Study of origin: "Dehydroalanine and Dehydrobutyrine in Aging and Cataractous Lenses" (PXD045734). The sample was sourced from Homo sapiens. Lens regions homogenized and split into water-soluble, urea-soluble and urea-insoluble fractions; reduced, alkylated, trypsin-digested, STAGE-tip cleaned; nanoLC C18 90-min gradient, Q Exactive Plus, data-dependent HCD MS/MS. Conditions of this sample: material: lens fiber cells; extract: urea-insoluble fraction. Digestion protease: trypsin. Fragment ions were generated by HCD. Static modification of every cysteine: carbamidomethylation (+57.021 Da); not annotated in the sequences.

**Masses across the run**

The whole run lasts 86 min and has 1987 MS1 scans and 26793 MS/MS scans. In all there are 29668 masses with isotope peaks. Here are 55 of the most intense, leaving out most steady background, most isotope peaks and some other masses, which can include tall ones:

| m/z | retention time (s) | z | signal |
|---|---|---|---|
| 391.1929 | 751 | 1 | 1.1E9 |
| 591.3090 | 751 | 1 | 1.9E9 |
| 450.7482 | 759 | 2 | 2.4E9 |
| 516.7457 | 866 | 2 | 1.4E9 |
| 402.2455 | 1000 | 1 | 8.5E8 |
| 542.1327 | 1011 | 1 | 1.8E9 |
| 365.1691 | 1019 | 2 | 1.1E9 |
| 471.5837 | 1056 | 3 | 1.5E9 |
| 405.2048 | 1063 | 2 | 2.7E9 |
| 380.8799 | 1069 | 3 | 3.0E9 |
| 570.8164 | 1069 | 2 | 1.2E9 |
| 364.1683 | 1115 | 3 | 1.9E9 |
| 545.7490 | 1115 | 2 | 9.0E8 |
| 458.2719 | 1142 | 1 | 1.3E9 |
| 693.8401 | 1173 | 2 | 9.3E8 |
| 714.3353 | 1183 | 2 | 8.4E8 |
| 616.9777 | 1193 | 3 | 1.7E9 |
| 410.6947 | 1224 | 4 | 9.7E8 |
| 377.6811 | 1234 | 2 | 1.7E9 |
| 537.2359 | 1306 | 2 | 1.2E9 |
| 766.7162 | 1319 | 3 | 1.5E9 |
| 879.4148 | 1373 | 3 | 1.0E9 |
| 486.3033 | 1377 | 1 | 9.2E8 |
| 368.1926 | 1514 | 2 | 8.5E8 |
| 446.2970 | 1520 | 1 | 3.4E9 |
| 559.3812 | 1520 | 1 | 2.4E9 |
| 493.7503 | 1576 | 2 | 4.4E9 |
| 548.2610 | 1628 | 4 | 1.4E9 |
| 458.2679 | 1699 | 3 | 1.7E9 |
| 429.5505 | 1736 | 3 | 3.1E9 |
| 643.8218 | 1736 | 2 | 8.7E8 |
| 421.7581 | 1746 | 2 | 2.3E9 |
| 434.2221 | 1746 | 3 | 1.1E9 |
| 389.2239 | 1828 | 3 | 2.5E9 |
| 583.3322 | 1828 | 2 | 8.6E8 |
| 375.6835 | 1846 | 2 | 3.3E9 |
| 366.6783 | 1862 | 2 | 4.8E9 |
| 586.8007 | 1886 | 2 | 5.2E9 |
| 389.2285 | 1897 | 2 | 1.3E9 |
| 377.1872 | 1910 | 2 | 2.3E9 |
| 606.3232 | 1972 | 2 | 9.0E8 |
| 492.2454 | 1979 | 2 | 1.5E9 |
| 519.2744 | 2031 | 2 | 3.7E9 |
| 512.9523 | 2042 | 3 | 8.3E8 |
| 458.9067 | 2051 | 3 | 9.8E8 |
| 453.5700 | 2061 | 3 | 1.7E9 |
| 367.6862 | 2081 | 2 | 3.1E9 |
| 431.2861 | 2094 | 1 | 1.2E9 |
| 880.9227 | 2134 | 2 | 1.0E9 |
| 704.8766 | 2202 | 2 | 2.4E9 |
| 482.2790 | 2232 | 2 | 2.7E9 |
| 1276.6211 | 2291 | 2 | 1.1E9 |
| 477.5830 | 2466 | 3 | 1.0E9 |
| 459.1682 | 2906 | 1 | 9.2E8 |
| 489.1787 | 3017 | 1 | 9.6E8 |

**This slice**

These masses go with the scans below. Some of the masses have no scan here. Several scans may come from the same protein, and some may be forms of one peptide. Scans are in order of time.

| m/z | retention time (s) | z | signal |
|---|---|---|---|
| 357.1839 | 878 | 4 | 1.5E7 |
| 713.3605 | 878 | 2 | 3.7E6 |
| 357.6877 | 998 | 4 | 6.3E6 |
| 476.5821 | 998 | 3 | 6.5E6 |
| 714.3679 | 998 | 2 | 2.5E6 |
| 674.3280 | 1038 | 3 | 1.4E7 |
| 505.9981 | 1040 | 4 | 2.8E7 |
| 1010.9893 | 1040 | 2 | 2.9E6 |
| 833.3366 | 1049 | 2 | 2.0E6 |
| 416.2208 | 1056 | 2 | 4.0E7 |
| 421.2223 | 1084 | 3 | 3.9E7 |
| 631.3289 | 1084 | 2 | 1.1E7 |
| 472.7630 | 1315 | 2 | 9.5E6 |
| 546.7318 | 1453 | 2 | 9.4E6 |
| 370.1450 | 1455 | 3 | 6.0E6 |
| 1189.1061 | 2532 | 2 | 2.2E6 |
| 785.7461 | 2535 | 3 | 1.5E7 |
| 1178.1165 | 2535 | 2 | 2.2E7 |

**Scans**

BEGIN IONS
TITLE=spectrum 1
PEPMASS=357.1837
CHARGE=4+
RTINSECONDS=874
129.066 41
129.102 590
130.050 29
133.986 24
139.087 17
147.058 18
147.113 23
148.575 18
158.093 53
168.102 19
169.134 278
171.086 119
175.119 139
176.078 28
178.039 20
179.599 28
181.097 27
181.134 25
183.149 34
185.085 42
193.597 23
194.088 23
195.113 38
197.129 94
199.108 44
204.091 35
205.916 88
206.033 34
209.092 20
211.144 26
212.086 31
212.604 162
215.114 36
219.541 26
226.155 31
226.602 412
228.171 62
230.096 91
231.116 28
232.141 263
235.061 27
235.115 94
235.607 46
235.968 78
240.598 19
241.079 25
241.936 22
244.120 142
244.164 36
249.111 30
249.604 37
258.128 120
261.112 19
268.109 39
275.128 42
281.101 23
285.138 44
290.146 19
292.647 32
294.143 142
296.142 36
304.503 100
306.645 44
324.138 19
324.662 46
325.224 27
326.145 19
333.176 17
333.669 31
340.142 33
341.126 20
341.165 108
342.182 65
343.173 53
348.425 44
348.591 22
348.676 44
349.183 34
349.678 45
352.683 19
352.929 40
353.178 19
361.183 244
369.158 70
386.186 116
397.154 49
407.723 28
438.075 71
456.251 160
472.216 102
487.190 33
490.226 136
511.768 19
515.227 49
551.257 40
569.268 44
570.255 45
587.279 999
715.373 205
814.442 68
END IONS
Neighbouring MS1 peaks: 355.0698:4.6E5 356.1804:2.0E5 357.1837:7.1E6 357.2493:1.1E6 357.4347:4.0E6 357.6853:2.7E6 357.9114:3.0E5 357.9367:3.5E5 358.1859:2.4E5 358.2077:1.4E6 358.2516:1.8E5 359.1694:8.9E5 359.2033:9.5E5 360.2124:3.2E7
Ion assignments: 158.093 is y1-NH3, 169.134 is internal PV-CO, 175.119 is y1, 181.097 is y3(2+), 193.597 is b3-H2O(2+), 194.088 is b3-NH3(2+), 197.129 is internal PV, 209.092 is internal E[-18.0106]P, 215.114 is y2-NH3, 226.155 is internal KP, 228.171 is internal VK, 232.141 is y2, 249.111 is b4-H2O(2+), 249.604 is b4-NH3(2+), 258.128 is b2-H2O, 285.138 is y5-H2O(2+), 294.143 is y5(2+), 304.503 is y8(3+), 306.645 is b5(2+), 325.224 is internal PVK, 343.173 is y3-H2O, 349.183 is y6-H2O(2+), 349.678 is y6-NH3(2+), 352.683 is p-H2O(4+), 352.929 is p-NH3(4+), 353.178 is p-NH3(4+) isotope, 361.183 is y3, 386.186 is b3-H2O, 407.723 is y7(2+), 456.251 is y8(2+), 472.216 is y4-H2O, 490.226 is y4, 511.768 is y9(2+), 515.227 is b4, 569.268 is y5-H2O, 570.255 is y5-NH3, 587.279 is y5, 715.373 is y6, 814.442 is y7
Sequence: M[+15.9949]KQE[-18.0106]PVKPEEGR [80%]
Source protein: Transforming protein RhoA (RHOA, P61586), if the peptide is right

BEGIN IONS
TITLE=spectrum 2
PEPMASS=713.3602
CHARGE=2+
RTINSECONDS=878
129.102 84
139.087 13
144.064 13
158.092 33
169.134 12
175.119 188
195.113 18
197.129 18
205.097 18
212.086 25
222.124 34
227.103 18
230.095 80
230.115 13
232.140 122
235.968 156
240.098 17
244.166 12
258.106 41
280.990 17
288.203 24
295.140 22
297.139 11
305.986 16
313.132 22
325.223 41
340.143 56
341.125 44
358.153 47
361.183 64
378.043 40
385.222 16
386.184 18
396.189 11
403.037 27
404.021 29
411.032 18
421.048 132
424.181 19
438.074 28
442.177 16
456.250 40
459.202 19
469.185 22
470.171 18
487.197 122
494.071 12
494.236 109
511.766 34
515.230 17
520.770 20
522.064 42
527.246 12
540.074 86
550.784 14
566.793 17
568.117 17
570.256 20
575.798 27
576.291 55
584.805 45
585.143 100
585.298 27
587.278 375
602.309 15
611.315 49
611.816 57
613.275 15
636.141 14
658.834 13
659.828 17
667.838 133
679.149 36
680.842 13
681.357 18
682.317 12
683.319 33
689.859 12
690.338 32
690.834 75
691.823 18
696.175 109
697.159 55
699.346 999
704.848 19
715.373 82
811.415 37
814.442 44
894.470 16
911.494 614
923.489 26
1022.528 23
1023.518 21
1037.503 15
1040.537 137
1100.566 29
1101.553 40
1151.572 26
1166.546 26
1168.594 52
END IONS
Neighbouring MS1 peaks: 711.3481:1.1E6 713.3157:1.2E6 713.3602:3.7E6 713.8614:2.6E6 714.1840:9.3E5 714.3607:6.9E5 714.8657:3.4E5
Ion assignments: none made
Sequence: unassigned

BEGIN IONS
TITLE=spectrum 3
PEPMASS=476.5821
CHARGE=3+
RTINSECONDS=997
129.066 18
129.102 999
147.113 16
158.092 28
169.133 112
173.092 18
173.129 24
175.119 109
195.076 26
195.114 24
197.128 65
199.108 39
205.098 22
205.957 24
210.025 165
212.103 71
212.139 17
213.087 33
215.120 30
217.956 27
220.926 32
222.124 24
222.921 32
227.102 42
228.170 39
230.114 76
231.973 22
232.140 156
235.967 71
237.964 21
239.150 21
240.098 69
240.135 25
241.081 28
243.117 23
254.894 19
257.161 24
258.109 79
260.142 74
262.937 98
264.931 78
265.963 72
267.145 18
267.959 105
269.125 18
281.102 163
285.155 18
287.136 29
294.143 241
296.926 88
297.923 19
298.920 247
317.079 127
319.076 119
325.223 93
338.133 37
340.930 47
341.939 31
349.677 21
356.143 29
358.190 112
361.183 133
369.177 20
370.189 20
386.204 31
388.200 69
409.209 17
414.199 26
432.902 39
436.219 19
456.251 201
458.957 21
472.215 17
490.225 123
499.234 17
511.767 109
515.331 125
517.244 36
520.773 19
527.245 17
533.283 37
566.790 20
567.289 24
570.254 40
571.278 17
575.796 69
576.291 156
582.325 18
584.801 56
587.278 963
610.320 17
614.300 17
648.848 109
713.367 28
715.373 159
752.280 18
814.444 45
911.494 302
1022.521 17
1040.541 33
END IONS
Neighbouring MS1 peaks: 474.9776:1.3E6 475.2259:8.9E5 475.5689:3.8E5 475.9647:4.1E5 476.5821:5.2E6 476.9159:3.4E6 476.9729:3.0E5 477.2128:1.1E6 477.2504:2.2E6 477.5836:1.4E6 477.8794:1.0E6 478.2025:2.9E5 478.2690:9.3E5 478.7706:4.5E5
Ion assignments: 158.092 is y1-NH3, 169.133 is internal PV-CO, 175.119 is y1, 197.128 is internal PV, 199.108 is internal EP-CO, 227.102 is internal EP, 228.170 is internal VK, 230.114 is internal QE-CO, 232.140 is y2, 240.098 is internal QE-H2O, 243.117 is b2-NH3, 257.161 is internal KQ, 258.109 is internal QE, 260.142 is b2, 294.143 is y5(2+), 325.223 is internal PVK, 338.133 is internal PEE-H2O, 349.677 is y6-NH3(2+), 356.143 is internal PEE, 358.190 is y6(2+), 361.183 is y3, 370.189 is b3-H2O, 386.204 is internal KQE, 388.200 is b3, 432.902 is y11(3+), 456.251 is y8(2+), 472.215 is y4-H2O, 490.225 is y4, 499.234 is b4-H2O, 511.767 is y9-H2O(2+), 517.244 is b4, 520.773 is y9(2+), 570.254 is y5-NH3, 575.796 is y10-H2O(2+), 576.291 is y10-NH3(2+), 584.801 is y10(2+), 587.278 is y5, 614.300 is b5, 648.848 is y11(2+), 713.367 is b6, 715.373 is y6, 814.444 is y7, 911.494 is y8, 1022.521 is y9-H2O, 1040.541 is y9
Sequence: MKQEPVKPEEGR [99%]
Source protein: Transforming protein RhoA (RHOA, P61586)

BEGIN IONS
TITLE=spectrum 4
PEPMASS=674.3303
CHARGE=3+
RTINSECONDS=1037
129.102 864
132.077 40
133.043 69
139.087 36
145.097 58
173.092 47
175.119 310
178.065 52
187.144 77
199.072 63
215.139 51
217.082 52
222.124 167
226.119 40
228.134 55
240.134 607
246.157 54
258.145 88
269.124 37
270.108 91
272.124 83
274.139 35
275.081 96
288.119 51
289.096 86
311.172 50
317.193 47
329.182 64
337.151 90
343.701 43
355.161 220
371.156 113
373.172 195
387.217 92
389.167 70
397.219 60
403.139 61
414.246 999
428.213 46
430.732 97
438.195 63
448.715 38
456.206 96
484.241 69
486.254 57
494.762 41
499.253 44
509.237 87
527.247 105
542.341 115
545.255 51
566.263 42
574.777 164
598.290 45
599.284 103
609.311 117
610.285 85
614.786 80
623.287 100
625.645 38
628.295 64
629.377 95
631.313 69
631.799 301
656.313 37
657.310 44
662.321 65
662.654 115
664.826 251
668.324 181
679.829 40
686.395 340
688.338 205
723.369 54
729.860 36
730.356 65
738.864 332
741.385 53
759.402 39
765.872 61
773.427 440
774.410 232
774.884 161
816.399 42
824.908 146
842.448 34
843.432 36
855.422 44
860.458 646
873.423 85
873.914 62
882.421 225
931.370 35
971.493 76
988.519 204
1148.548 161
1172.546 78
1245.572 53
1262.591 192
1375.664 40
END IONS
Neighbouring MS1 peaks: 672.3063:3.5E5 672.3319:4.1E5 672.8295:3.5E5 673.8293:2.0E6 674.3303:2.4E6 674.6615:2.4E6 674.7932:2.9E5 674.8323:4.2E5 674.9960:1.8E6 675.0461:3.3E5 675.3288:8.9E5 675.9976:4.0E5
Ion assignments: 133.043 is immonium C(cam), 145.097 is internal TA-CO, 173.092 is internal TA, 175.119 is y1, 187.144 is internal TL-CO, 199.072 is internal DT-H2O, 215.139 is internal TL, 217.082 is internal DT, 228.134 is internal LN, 240.134 is b2-H2O, 246.157 is y2, 258.145 is b2, 270.108 is internal DTA-H2O, 274.139 is internal TAT, 275.081 is internal NC, 288.119 is internal DTA, 289.096 is internal CQ, 311.172 is internal TLN-H2O, 317.193 is y3, 329.182 is internal TLN, 343.701 is y7(2+), 355.161 is b3-H2O, 373.172 is b3, 387.217 is y8(2+), 389.167 is internal DTAT, 397.219 is y4-NH3, 403.139 is internal NCQ, 414.246 is y4, 428.213 is b8-H2O(2+), 430.732 is y9(2+), 456.206 is b4-H2O, 486.254 is y10-NH3(2+), 494.762 is y10(2+), 527.247 is b5-H2O, 542.341 is y5, 545.255 is b5, 566.263 is y11-NH3(2+), 574.777 is y11(2+), 623.287 is y12-NH3(2+), 628.295 is b6-H2O, 629.377 is y6, 631.313 is y18(3+), 631.799 is y12(2+), 668.324 is p-H2O(3+), 679.829 is y13-NH3(2+), 686.395 is y7, 688.338 is y13(2+), 729.860 is y14-H2O(2+), 730.356 is y14-NH3(2+), 738.864 is y14(2+), 741.385 is b7-H2O, 765.872 is y15-NH3(2+), 773.427 is y8, 816.399 is y16-NH3(2+), 824.908 is y16(2+), 842.448 is y9-H2O, 843.432 is y9-NH3, 855.422 is b8-H2O, 860.458 is y9, 873.423 is b8, 873.914 is y17-NH3(2+), 882.421 is y17(2+), 971.493 is y10-NH3, 988.519 is y10, 1148.548 is y11, 1245.572 is y12-NH3, 1262.591 is y12, 1375.664 is y13
Sequence: EKDTATLNCQSSGSKPAAR [99%]
Source protein: Cell adhesion molecule 3 (CADM3, Q8N126)

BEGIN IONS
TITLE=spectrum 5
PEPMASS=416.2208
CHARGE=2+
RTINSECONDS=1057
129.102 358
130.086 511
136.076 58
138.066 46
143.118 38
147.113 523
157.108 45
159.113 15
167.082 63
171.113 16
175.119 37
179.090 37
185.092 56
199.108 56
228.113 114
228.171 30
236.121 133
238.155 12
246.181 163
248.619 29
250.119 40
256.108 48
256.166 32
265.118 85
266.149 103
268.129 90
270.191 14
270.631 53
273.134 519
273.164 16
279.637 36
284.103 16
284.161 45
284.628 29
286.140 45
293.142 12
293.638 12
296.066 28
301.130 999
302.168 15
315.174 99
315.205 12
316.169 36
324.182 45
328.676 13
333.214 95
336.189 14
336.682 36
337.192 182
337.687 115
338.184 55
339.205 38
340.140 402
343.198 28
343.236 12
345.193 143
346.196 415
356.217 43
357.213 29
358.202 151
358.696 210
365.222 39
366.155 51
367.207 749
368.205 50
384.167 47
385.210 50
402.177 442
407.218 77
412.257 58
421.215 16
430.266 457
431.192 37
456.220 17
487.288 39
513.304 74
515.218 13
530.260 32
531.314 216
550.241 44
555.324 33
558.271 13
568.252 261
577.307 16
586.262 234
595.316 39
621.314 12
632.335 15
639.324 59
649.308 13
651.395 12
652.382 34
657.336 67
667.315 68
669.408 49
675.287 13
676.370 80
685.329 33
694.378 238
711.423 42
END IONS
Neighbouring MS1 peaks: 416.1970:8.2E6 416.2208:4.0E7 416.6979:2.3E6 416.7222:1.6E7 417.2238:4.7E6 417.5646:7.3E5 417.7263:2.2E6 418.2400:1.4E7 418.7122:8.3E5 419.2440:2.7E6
Ion assignments: 129.102 is y1-H2O, 130.086 is y1-NH3, 136.076 is immonium Y, 147.113 is y1, 167.082 is internal PS-H2O, 171.113 is internal TP-CO, 185.092 is internal PS, 199.108 is internal TP, 228.171 is y2-H2O, 246.181 is y2, 250.119 is b4(2+), 265.118 is internal YT, 266.149 is internal PSV-H2O, 268.129 is internal TPS-H2O, 273.134 is a2, 284.161 is internal PSV, 284.628 is b5-H2O(2+), 286.140 is internal TPS, 293.638 is b5(2+), 301.130 is b2, 315.205 is y3-H2O, 333.214 is y3, 384.167 is b3-H2O, 385.210 is internal TPSV, 402.177 is b3, 407.218 is p-H2O(2+), 412.257 is y4-H2O, 430.266 is y4, 513.304 is y5-H2O, 531.314 is y5, 558.271 is a5, 568.252 is b5-H2O, 586.262 is b5, 657.336 is a6, 667.315 is b6-H2O, 676.370 is y6-H2O, 685.329 is b6, 694.378 is y6
Sequence: HYTPSVK [99%]
Source protein: Cell adhesion molecule 2 (CADM2, Q8N3J6)

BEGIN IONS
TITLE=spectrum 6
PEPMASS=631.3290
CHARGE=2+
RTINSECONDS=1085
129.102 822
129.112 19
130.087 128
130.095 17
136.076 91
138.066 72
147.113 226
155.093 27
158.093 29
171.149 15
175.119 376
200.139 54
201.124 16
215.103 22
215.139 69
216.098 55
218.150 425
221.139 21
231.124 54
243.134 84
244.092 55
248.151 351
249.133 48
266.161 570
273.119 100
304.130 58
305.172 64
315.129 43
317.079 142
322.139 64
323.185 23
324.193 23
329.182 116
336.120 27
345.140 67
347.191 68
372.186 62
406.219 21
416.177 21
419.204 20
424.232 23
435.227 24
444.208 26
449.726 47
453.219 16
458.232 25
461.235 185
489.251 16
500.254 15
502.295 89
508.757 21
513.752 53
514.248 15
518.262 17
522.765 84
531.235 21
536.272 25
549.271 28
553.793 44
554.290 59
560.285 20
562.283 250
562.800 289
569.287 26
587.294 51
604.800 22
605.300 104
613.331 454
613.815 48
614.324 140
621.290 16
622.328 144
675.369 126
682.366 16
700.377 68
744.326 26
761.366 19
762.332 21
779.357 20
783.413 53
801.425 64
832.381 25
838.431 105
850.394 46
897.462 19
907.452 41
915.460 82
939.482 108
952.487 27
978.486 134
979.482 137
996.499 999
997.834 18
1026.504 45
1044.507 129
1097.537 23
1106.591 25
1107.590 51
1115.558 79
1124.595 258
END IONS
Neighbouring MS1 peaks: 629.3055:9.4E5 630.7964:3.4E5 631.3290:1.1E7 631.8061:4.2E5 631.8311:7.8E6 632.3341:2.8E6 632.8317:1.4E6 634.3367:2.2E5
Ion assignments: 129.102 is y1-H2O, 130.087 is y1-NH3, 136.076 is immonium Y, 147.113 is y1, 200.139 is y2-H2O, 201.124 is y2-NH3, 215.139 is internal LT, 216.098 is internal TN, 218.150 is y2, 244.092 is internal NE, 248.151 is b2-H2O, 249.133 is b2-NH3, 266.161 is b2, 304.130 is internal GTY-H2O, 305.172 is b3-H2O, 315.129 is internal NEA, 322.139 is internal GTY, 323.185 is b3, 329.182 is y3-H2O, 345.140 is internal TNE, 347.191 is y3, 406.219 is b4-H2O, 416.177 is internal TNEA, 424.232 is b4, 435.227 is internal GTYL, 444.208 is y4-NH3, 449.726 is b8-NH3(2+), 461.235 is y4, 513.752 is b9-H2O(2+), 514.248 is b9-NH3(2+), 522.765 is b9(2+), 549.271 is b10-H2O(2+), 553.793 is y10-H2O(2+), 554.290 is y10-NH3(2+), 562.283 is y5, 562.800 is y10(2+), 569.287 is b5-H2O, 587.294 is b5, 622.328 is p-H2O(2+), 675.369 is y6, 682.366 is b6-H2O, 700.377 is b6, 783.413 is b7-H2O, 801.425 is b7, 838.431 is y7, 897.462 is b8-H2O, 915.460 is b8, 939.482 is y8, 978.486 is y9-H2O, 979.482 is y9-NH3, 996.499 is y9, 1026.504 is b9-H2O, 1044.507 is b9, 1097.537 is b10-H2O, 1106.591 is y10-H2O, 1115.558 is b10, 1124.595 is y10
Sequence: HKGTYLTNEAK [99%]
Source protein: Cell adhesion molecule 2 (CADM2, Q8N3J6)

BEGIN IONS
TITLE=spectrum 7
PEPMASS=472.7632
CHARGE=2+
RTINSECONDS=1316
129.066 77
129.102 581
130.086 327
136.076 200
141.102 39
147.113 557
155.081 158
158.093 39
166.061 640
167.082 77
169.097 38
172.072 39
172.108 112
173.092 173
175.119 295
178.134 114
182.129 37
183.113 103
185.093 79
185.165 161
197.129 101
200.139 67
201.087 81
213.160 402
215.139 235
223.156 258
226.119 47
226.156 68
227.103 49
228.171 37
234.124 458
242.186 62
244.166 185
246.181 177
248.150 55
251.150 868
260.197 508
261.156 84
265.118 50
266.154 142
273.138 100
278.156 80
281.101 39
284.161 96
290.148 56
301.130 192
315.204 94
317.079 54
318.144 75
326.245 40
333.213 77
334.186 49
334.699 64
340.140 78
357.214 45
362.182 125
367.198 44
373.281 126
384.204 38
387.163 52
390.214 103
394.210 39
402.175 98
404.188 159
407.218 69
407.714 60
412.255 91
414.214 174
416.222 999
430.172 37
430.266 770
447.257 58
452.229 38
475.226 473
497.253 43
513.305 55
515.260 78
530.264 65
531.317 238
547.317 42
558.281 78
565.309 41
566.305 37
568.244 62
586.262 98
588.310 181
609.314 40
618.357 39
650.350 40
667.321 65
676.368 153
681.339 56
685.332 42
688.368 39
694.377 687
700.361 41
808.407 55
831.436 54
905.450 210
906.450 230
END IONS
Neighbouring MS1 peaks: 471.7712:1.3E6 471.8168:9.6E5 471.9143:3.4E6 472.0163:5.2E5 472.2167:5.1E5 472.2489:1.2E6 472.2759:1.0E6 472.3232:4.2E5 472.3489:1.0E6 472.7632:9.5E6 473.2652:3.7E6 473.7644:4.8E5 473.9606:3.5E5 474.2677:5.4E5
Against scan 5, the neutral mass is about 113.08 Da heavier. Shared peaks include that scan's y1, y2, y3, y4, y5 and y6. Moved by the same mass: that scan's b2 to 414.214 (b3 here), b3 to 515.260 (b4 here).
Ion assignments: 129.102 is y1-H2O, 130.086 is y1-NH3, 136.076 is immonium Y, 147.113 is y1, 223.156 is a2, 228.171 is y2-H2O, 246.181 is y2, 251.150 is b2, 284.161 is internal PSV, 315.204 is y3-H2O, 333.213 is y3, 402.175 is internal HYT, 407.218 is y7-H2O(2+), 412.255 is y4-H2O, 414.214 is b3, 416.222 is y7(2+), 430.266 is y4, 497.253 is b4-H2O, 513.305 is y5-H2O, 515.260 is b4, 531.317 is y5, 676.368 is y6-H2O, 681.339 is b6-H2O, 694.377 is y6, 831.436 is y7
Sequence: IHYTPSVK [99%]
Source protein: Cell adhesion molecule 2 (CADM2, Q8N3J6)

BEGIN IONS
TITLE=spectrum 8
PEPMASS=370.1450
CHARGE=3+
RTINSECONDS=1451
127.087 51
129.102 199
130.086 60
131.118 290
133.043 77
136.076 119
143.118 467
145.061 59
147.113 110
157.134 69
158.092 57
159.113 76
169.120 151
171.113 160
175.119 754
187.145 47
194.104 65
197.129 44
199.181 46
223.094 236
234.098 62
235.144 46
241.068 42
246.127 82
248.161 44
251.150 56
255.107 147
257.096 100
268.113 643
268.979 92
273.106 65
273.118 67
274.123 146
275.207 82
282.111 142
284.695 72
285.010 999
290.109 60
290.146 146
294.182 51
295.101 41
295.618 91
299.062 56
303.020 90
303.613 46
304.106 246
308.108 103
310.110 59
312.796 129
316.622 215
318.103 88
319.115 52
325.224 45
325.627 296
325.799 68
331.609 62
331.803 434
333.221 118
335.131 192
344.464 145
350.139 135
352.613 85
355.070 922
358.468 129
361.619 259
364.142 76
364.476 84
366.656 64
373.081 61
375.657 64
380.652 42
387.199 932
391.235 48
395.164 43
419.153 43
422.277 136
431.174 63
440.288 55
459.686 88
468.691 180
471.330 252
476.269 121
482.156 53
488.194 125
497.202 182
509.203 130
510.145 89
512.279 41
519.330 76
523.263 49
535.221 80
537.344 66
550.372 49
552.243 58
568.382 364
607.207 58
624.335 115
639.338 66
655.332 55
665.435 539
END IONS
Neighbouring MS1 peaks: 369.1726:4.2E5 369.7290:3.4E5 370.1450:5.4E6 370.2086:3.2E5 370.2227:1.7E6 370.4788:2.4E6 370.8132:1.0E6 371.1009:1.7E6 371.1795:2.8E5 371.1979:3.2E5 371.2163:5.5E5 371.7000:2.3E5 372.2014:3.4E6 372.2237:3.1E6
Ion assignments: none made
Sequence: no peptide assigned

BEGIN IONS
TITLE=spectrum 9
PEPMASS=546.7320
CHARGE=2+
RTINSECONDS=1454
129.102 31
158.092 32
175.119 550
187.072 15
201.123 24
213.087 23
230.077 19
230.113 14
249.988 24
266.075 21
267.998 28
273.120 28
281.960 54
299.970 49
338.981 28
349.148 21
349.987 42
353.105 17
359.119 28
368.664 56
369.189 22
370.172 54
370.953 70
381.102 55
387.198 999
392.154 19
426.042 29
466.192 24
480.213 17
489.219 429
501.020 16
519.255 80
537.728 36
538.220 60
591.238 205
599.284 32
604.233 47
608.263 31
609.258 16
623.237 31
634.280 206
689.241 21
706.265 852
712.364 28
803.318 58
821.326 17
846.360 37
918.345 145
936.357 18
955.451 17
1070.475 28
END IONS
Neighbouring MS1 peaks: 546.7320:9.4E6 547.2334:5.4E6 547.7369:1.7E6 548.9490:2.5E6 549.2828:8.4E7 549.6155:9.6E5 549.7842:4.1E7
Ion assignments: 158.092 is y1-NH3, 175.119 is y1, 213.087 is internal PD, 230.077 is b3, 266.075 is internal GGE[+21.9819], 273.120 is y2-NH3, 353.105 is a4, 369.189 is y3-H2O, 370.172 is y3-NH3, 381.102 is b4, 387.198 is y3, 480.213 is y9-H2O(2+), 489.219 is y9(2+), 537.728 is p-H2O(2+), 538.220 is p-NH3(2+), 591.238 is b6, 599.284 is y5, 706.265 is b7, 712.364 is y6, 803.318 is b8, 846.360 is y7-NH3, 918.345 is b9
Sequence: DGGELPDPDR and a sodium ion in place of a proton (+21.982 Da), position not fixed by the fragments [90%]
Source protein: Cell adhesion molecule 2 (CADM2, Q8N3J6)

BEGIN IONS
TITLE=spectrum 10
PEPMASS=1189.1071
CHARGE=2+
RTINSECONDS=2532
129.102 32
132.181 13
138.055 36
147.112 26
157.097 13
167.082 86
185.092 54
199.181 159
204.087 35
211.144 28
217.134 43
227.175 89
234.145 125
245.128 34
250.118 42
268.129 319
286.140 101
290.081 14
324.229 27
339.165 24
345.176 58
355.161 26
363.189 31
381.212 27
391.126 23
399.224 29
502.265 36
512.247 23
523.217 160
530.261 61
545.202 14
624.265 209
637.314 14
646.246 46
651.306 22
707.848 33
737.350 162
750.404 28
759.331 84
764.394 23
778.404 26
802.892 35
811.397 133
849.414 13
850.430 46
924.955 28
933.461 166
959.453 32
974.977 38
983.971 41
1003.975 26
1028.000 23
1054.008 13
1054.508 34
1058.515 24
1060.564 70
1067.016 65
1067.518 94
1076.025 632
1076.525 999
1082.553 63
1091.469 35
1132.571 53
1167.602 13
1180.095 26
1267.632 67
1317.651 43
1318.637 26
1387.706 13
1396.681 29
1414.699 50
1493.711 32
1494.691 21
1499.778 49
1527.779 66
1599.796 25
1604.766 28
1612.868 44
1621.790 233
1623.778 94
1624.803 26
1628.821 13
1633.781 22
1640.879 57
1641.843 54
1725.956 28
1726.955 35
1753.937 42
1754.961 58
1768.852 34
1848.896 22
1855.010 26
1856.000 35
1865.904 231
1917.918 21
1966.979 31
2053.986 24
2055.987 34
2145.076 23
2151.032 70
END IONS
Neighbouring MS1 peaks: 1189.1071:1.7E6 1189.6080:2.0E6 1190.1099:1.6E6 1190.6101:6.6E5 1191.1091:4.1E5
Ion assignments: none made
Sequence: no confident match

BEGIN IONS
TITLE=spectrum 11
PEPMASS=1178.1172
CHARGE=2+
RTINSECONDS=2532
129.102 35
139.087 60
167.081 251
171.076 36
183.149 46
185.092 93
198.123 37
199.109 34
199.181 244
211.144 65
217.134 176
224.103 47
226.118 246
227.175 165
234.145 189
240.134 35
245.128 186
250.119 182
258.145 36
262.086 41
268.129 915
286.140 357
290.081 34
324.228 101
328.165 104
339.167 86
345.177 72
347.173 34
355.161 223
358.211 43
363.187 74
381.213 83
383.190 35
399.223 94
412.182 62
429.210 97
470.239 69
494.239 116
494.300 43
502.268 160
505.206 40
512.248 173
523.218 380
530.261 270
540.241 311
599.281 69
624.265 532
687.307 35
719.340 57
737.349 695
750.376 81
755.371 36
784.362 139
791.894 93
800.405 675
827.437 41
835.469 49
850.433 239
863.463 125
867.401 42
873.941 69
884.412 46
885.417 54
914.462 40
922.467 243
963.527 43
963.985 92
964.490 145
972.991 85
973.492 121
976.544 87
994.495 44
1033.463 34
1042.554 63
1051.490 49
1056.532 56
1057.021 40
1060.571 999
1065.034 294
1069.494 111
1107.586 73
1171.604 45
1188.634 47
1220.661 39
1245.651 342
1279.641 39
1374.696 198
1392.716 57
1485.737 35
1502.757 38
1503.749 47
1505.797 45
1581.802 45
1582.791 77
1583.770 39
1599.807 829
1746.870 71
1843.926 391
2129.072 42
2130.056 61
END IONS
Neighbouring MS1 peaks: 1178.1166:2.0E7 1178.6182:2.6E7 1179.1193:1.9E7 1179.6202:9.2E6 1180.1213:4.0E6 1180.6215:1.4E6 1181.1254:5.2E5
Ion assignments: 129.102 is y1-H2O, 167.081 is internal PS-H2O, 183.149 is internal IP-CO, 185.092 is internal PS, 198.123 is internal PQ-CO, 199.109 is internal TP, 199.181 is a2, 211.144 is internal IP, 217.134 is internal PF-CO, 226.118 is internal PQ, 227.175 is b2, 234.145 is y2, 245.128 is internal PF, 262.086 is internal TC, 268.129 is internal PST-H2O, 286.140 is internal PST, 290.081 is internal CE, 324.228 is b3, 345.177 is y3-H2O, 355.161 is internal PQE, 363.187 is y3, 383.190 is internal PSTP, 399.223 is internal IPST, 412.182 is internal PQEG, 470.239 is internal PFPQ, 494.300 is b5-H2O, 505.206 is y4-H2O, 523.218 is y4, 530.261 is internal PSTPF, 540.241 is internal PQEGQ, 599.281 is internal PFPQE, 624.265 is y5, 719.340 is y6-H2O, 737.349 is y6, 791.894 is y14-NH3(2+), 800.405 is y14(2+), 835.469 is b8-H2O, 850.433 is y7, 873.941 is y15(2+), 922.467 is y16(2+), 963.527 is y8, 963.985 is y17-H2O(2+), 964.490 is y17-H2O(2+) isotope, 972.991 is y17(2+), 973.492 is y17(2+) isotope, 1042.554 is y9-H2O, 1060.571 is y9, 1065.034 is y19(2+), 1171.604 is y10-NH3, 1188.634 is y10, 1245.651 is y11, 1374.696 is y12, 1392.716 is b13, 1485.737 is y13-NH3, 1502.757 is y13, 1503.749 is y13 isotope, 1505.797 is b14, 1581.802 is y14-H2O, 1582.791 is y14-NH3, 1599.807 is y14, 1746.870 is y15, 1843.926 is y16, 2129.072 is y19
Sequence: IIPSTPFPQEGQPLILTCESK [99%]
Source protein: Cell adhesion molecule 2 (CADM2, Q8N3J6)

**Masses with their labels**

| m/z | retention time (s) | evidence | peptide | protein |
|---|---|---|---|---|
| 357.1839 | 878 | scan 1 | M[+15.9949]KQE[-18.0106]PVKPEEGR (uncertain) | RHOA, if the peptide is right |
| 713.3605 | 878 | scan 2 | unknown | - |
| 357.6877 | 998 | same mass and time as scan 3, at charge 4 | MKQEPVKPEEGR | RHOA |
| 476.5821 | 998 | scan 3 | MKQEPVKPEEGR | RHOA |
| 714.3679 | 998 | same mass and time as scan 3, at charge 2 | MKQEPVKPEEGR | RHOA |
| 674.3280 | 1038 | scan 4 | EKDTATLNCQSSGSKPAAR | CADM3 |
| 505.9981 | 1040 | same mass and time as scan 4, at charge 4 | EKDTATLNCQSSGSKPAAR | CADM3 |
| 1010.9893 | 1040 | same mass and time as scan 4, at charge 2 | EKDTATLNCQSSGSKPAAR | CADM3 |
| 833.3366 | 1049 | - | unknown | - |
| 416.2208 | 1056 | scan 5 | HYTPSVK | CADM2 |
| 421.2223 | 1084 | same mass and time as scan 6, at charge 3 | HKGTYLTNEAK | CADM2 |
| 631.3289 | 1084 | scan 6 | HKGTYLTNEAK | CADM2 |
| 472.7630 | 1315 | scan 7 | IHYTPSVK | CADM2 |
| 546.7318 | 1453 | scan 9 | DGGELPDPDR with a sodium ion in place of a proton (+21.982 Da) (unlocalised) | CADM2 |
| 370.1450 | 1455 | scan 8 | unknown | - |
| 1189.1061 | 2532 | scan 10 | unknown | - |
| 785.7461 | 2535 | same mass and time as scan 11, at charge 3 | IIPSTPFPQEGQPLILTCESK | CADM2 |
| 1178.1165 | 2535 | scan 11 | IIPSTPFPQEGQPLILTCESK | CADM2 |

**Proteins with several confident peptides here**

- Scans 5, 6, 7, 9 and 11: 5 peptides of Cell adhesion molecule 2 (CADM2, Q8N3J6). These scans cover residues 223-251, 264-273 and 395-405 of its 435 residues.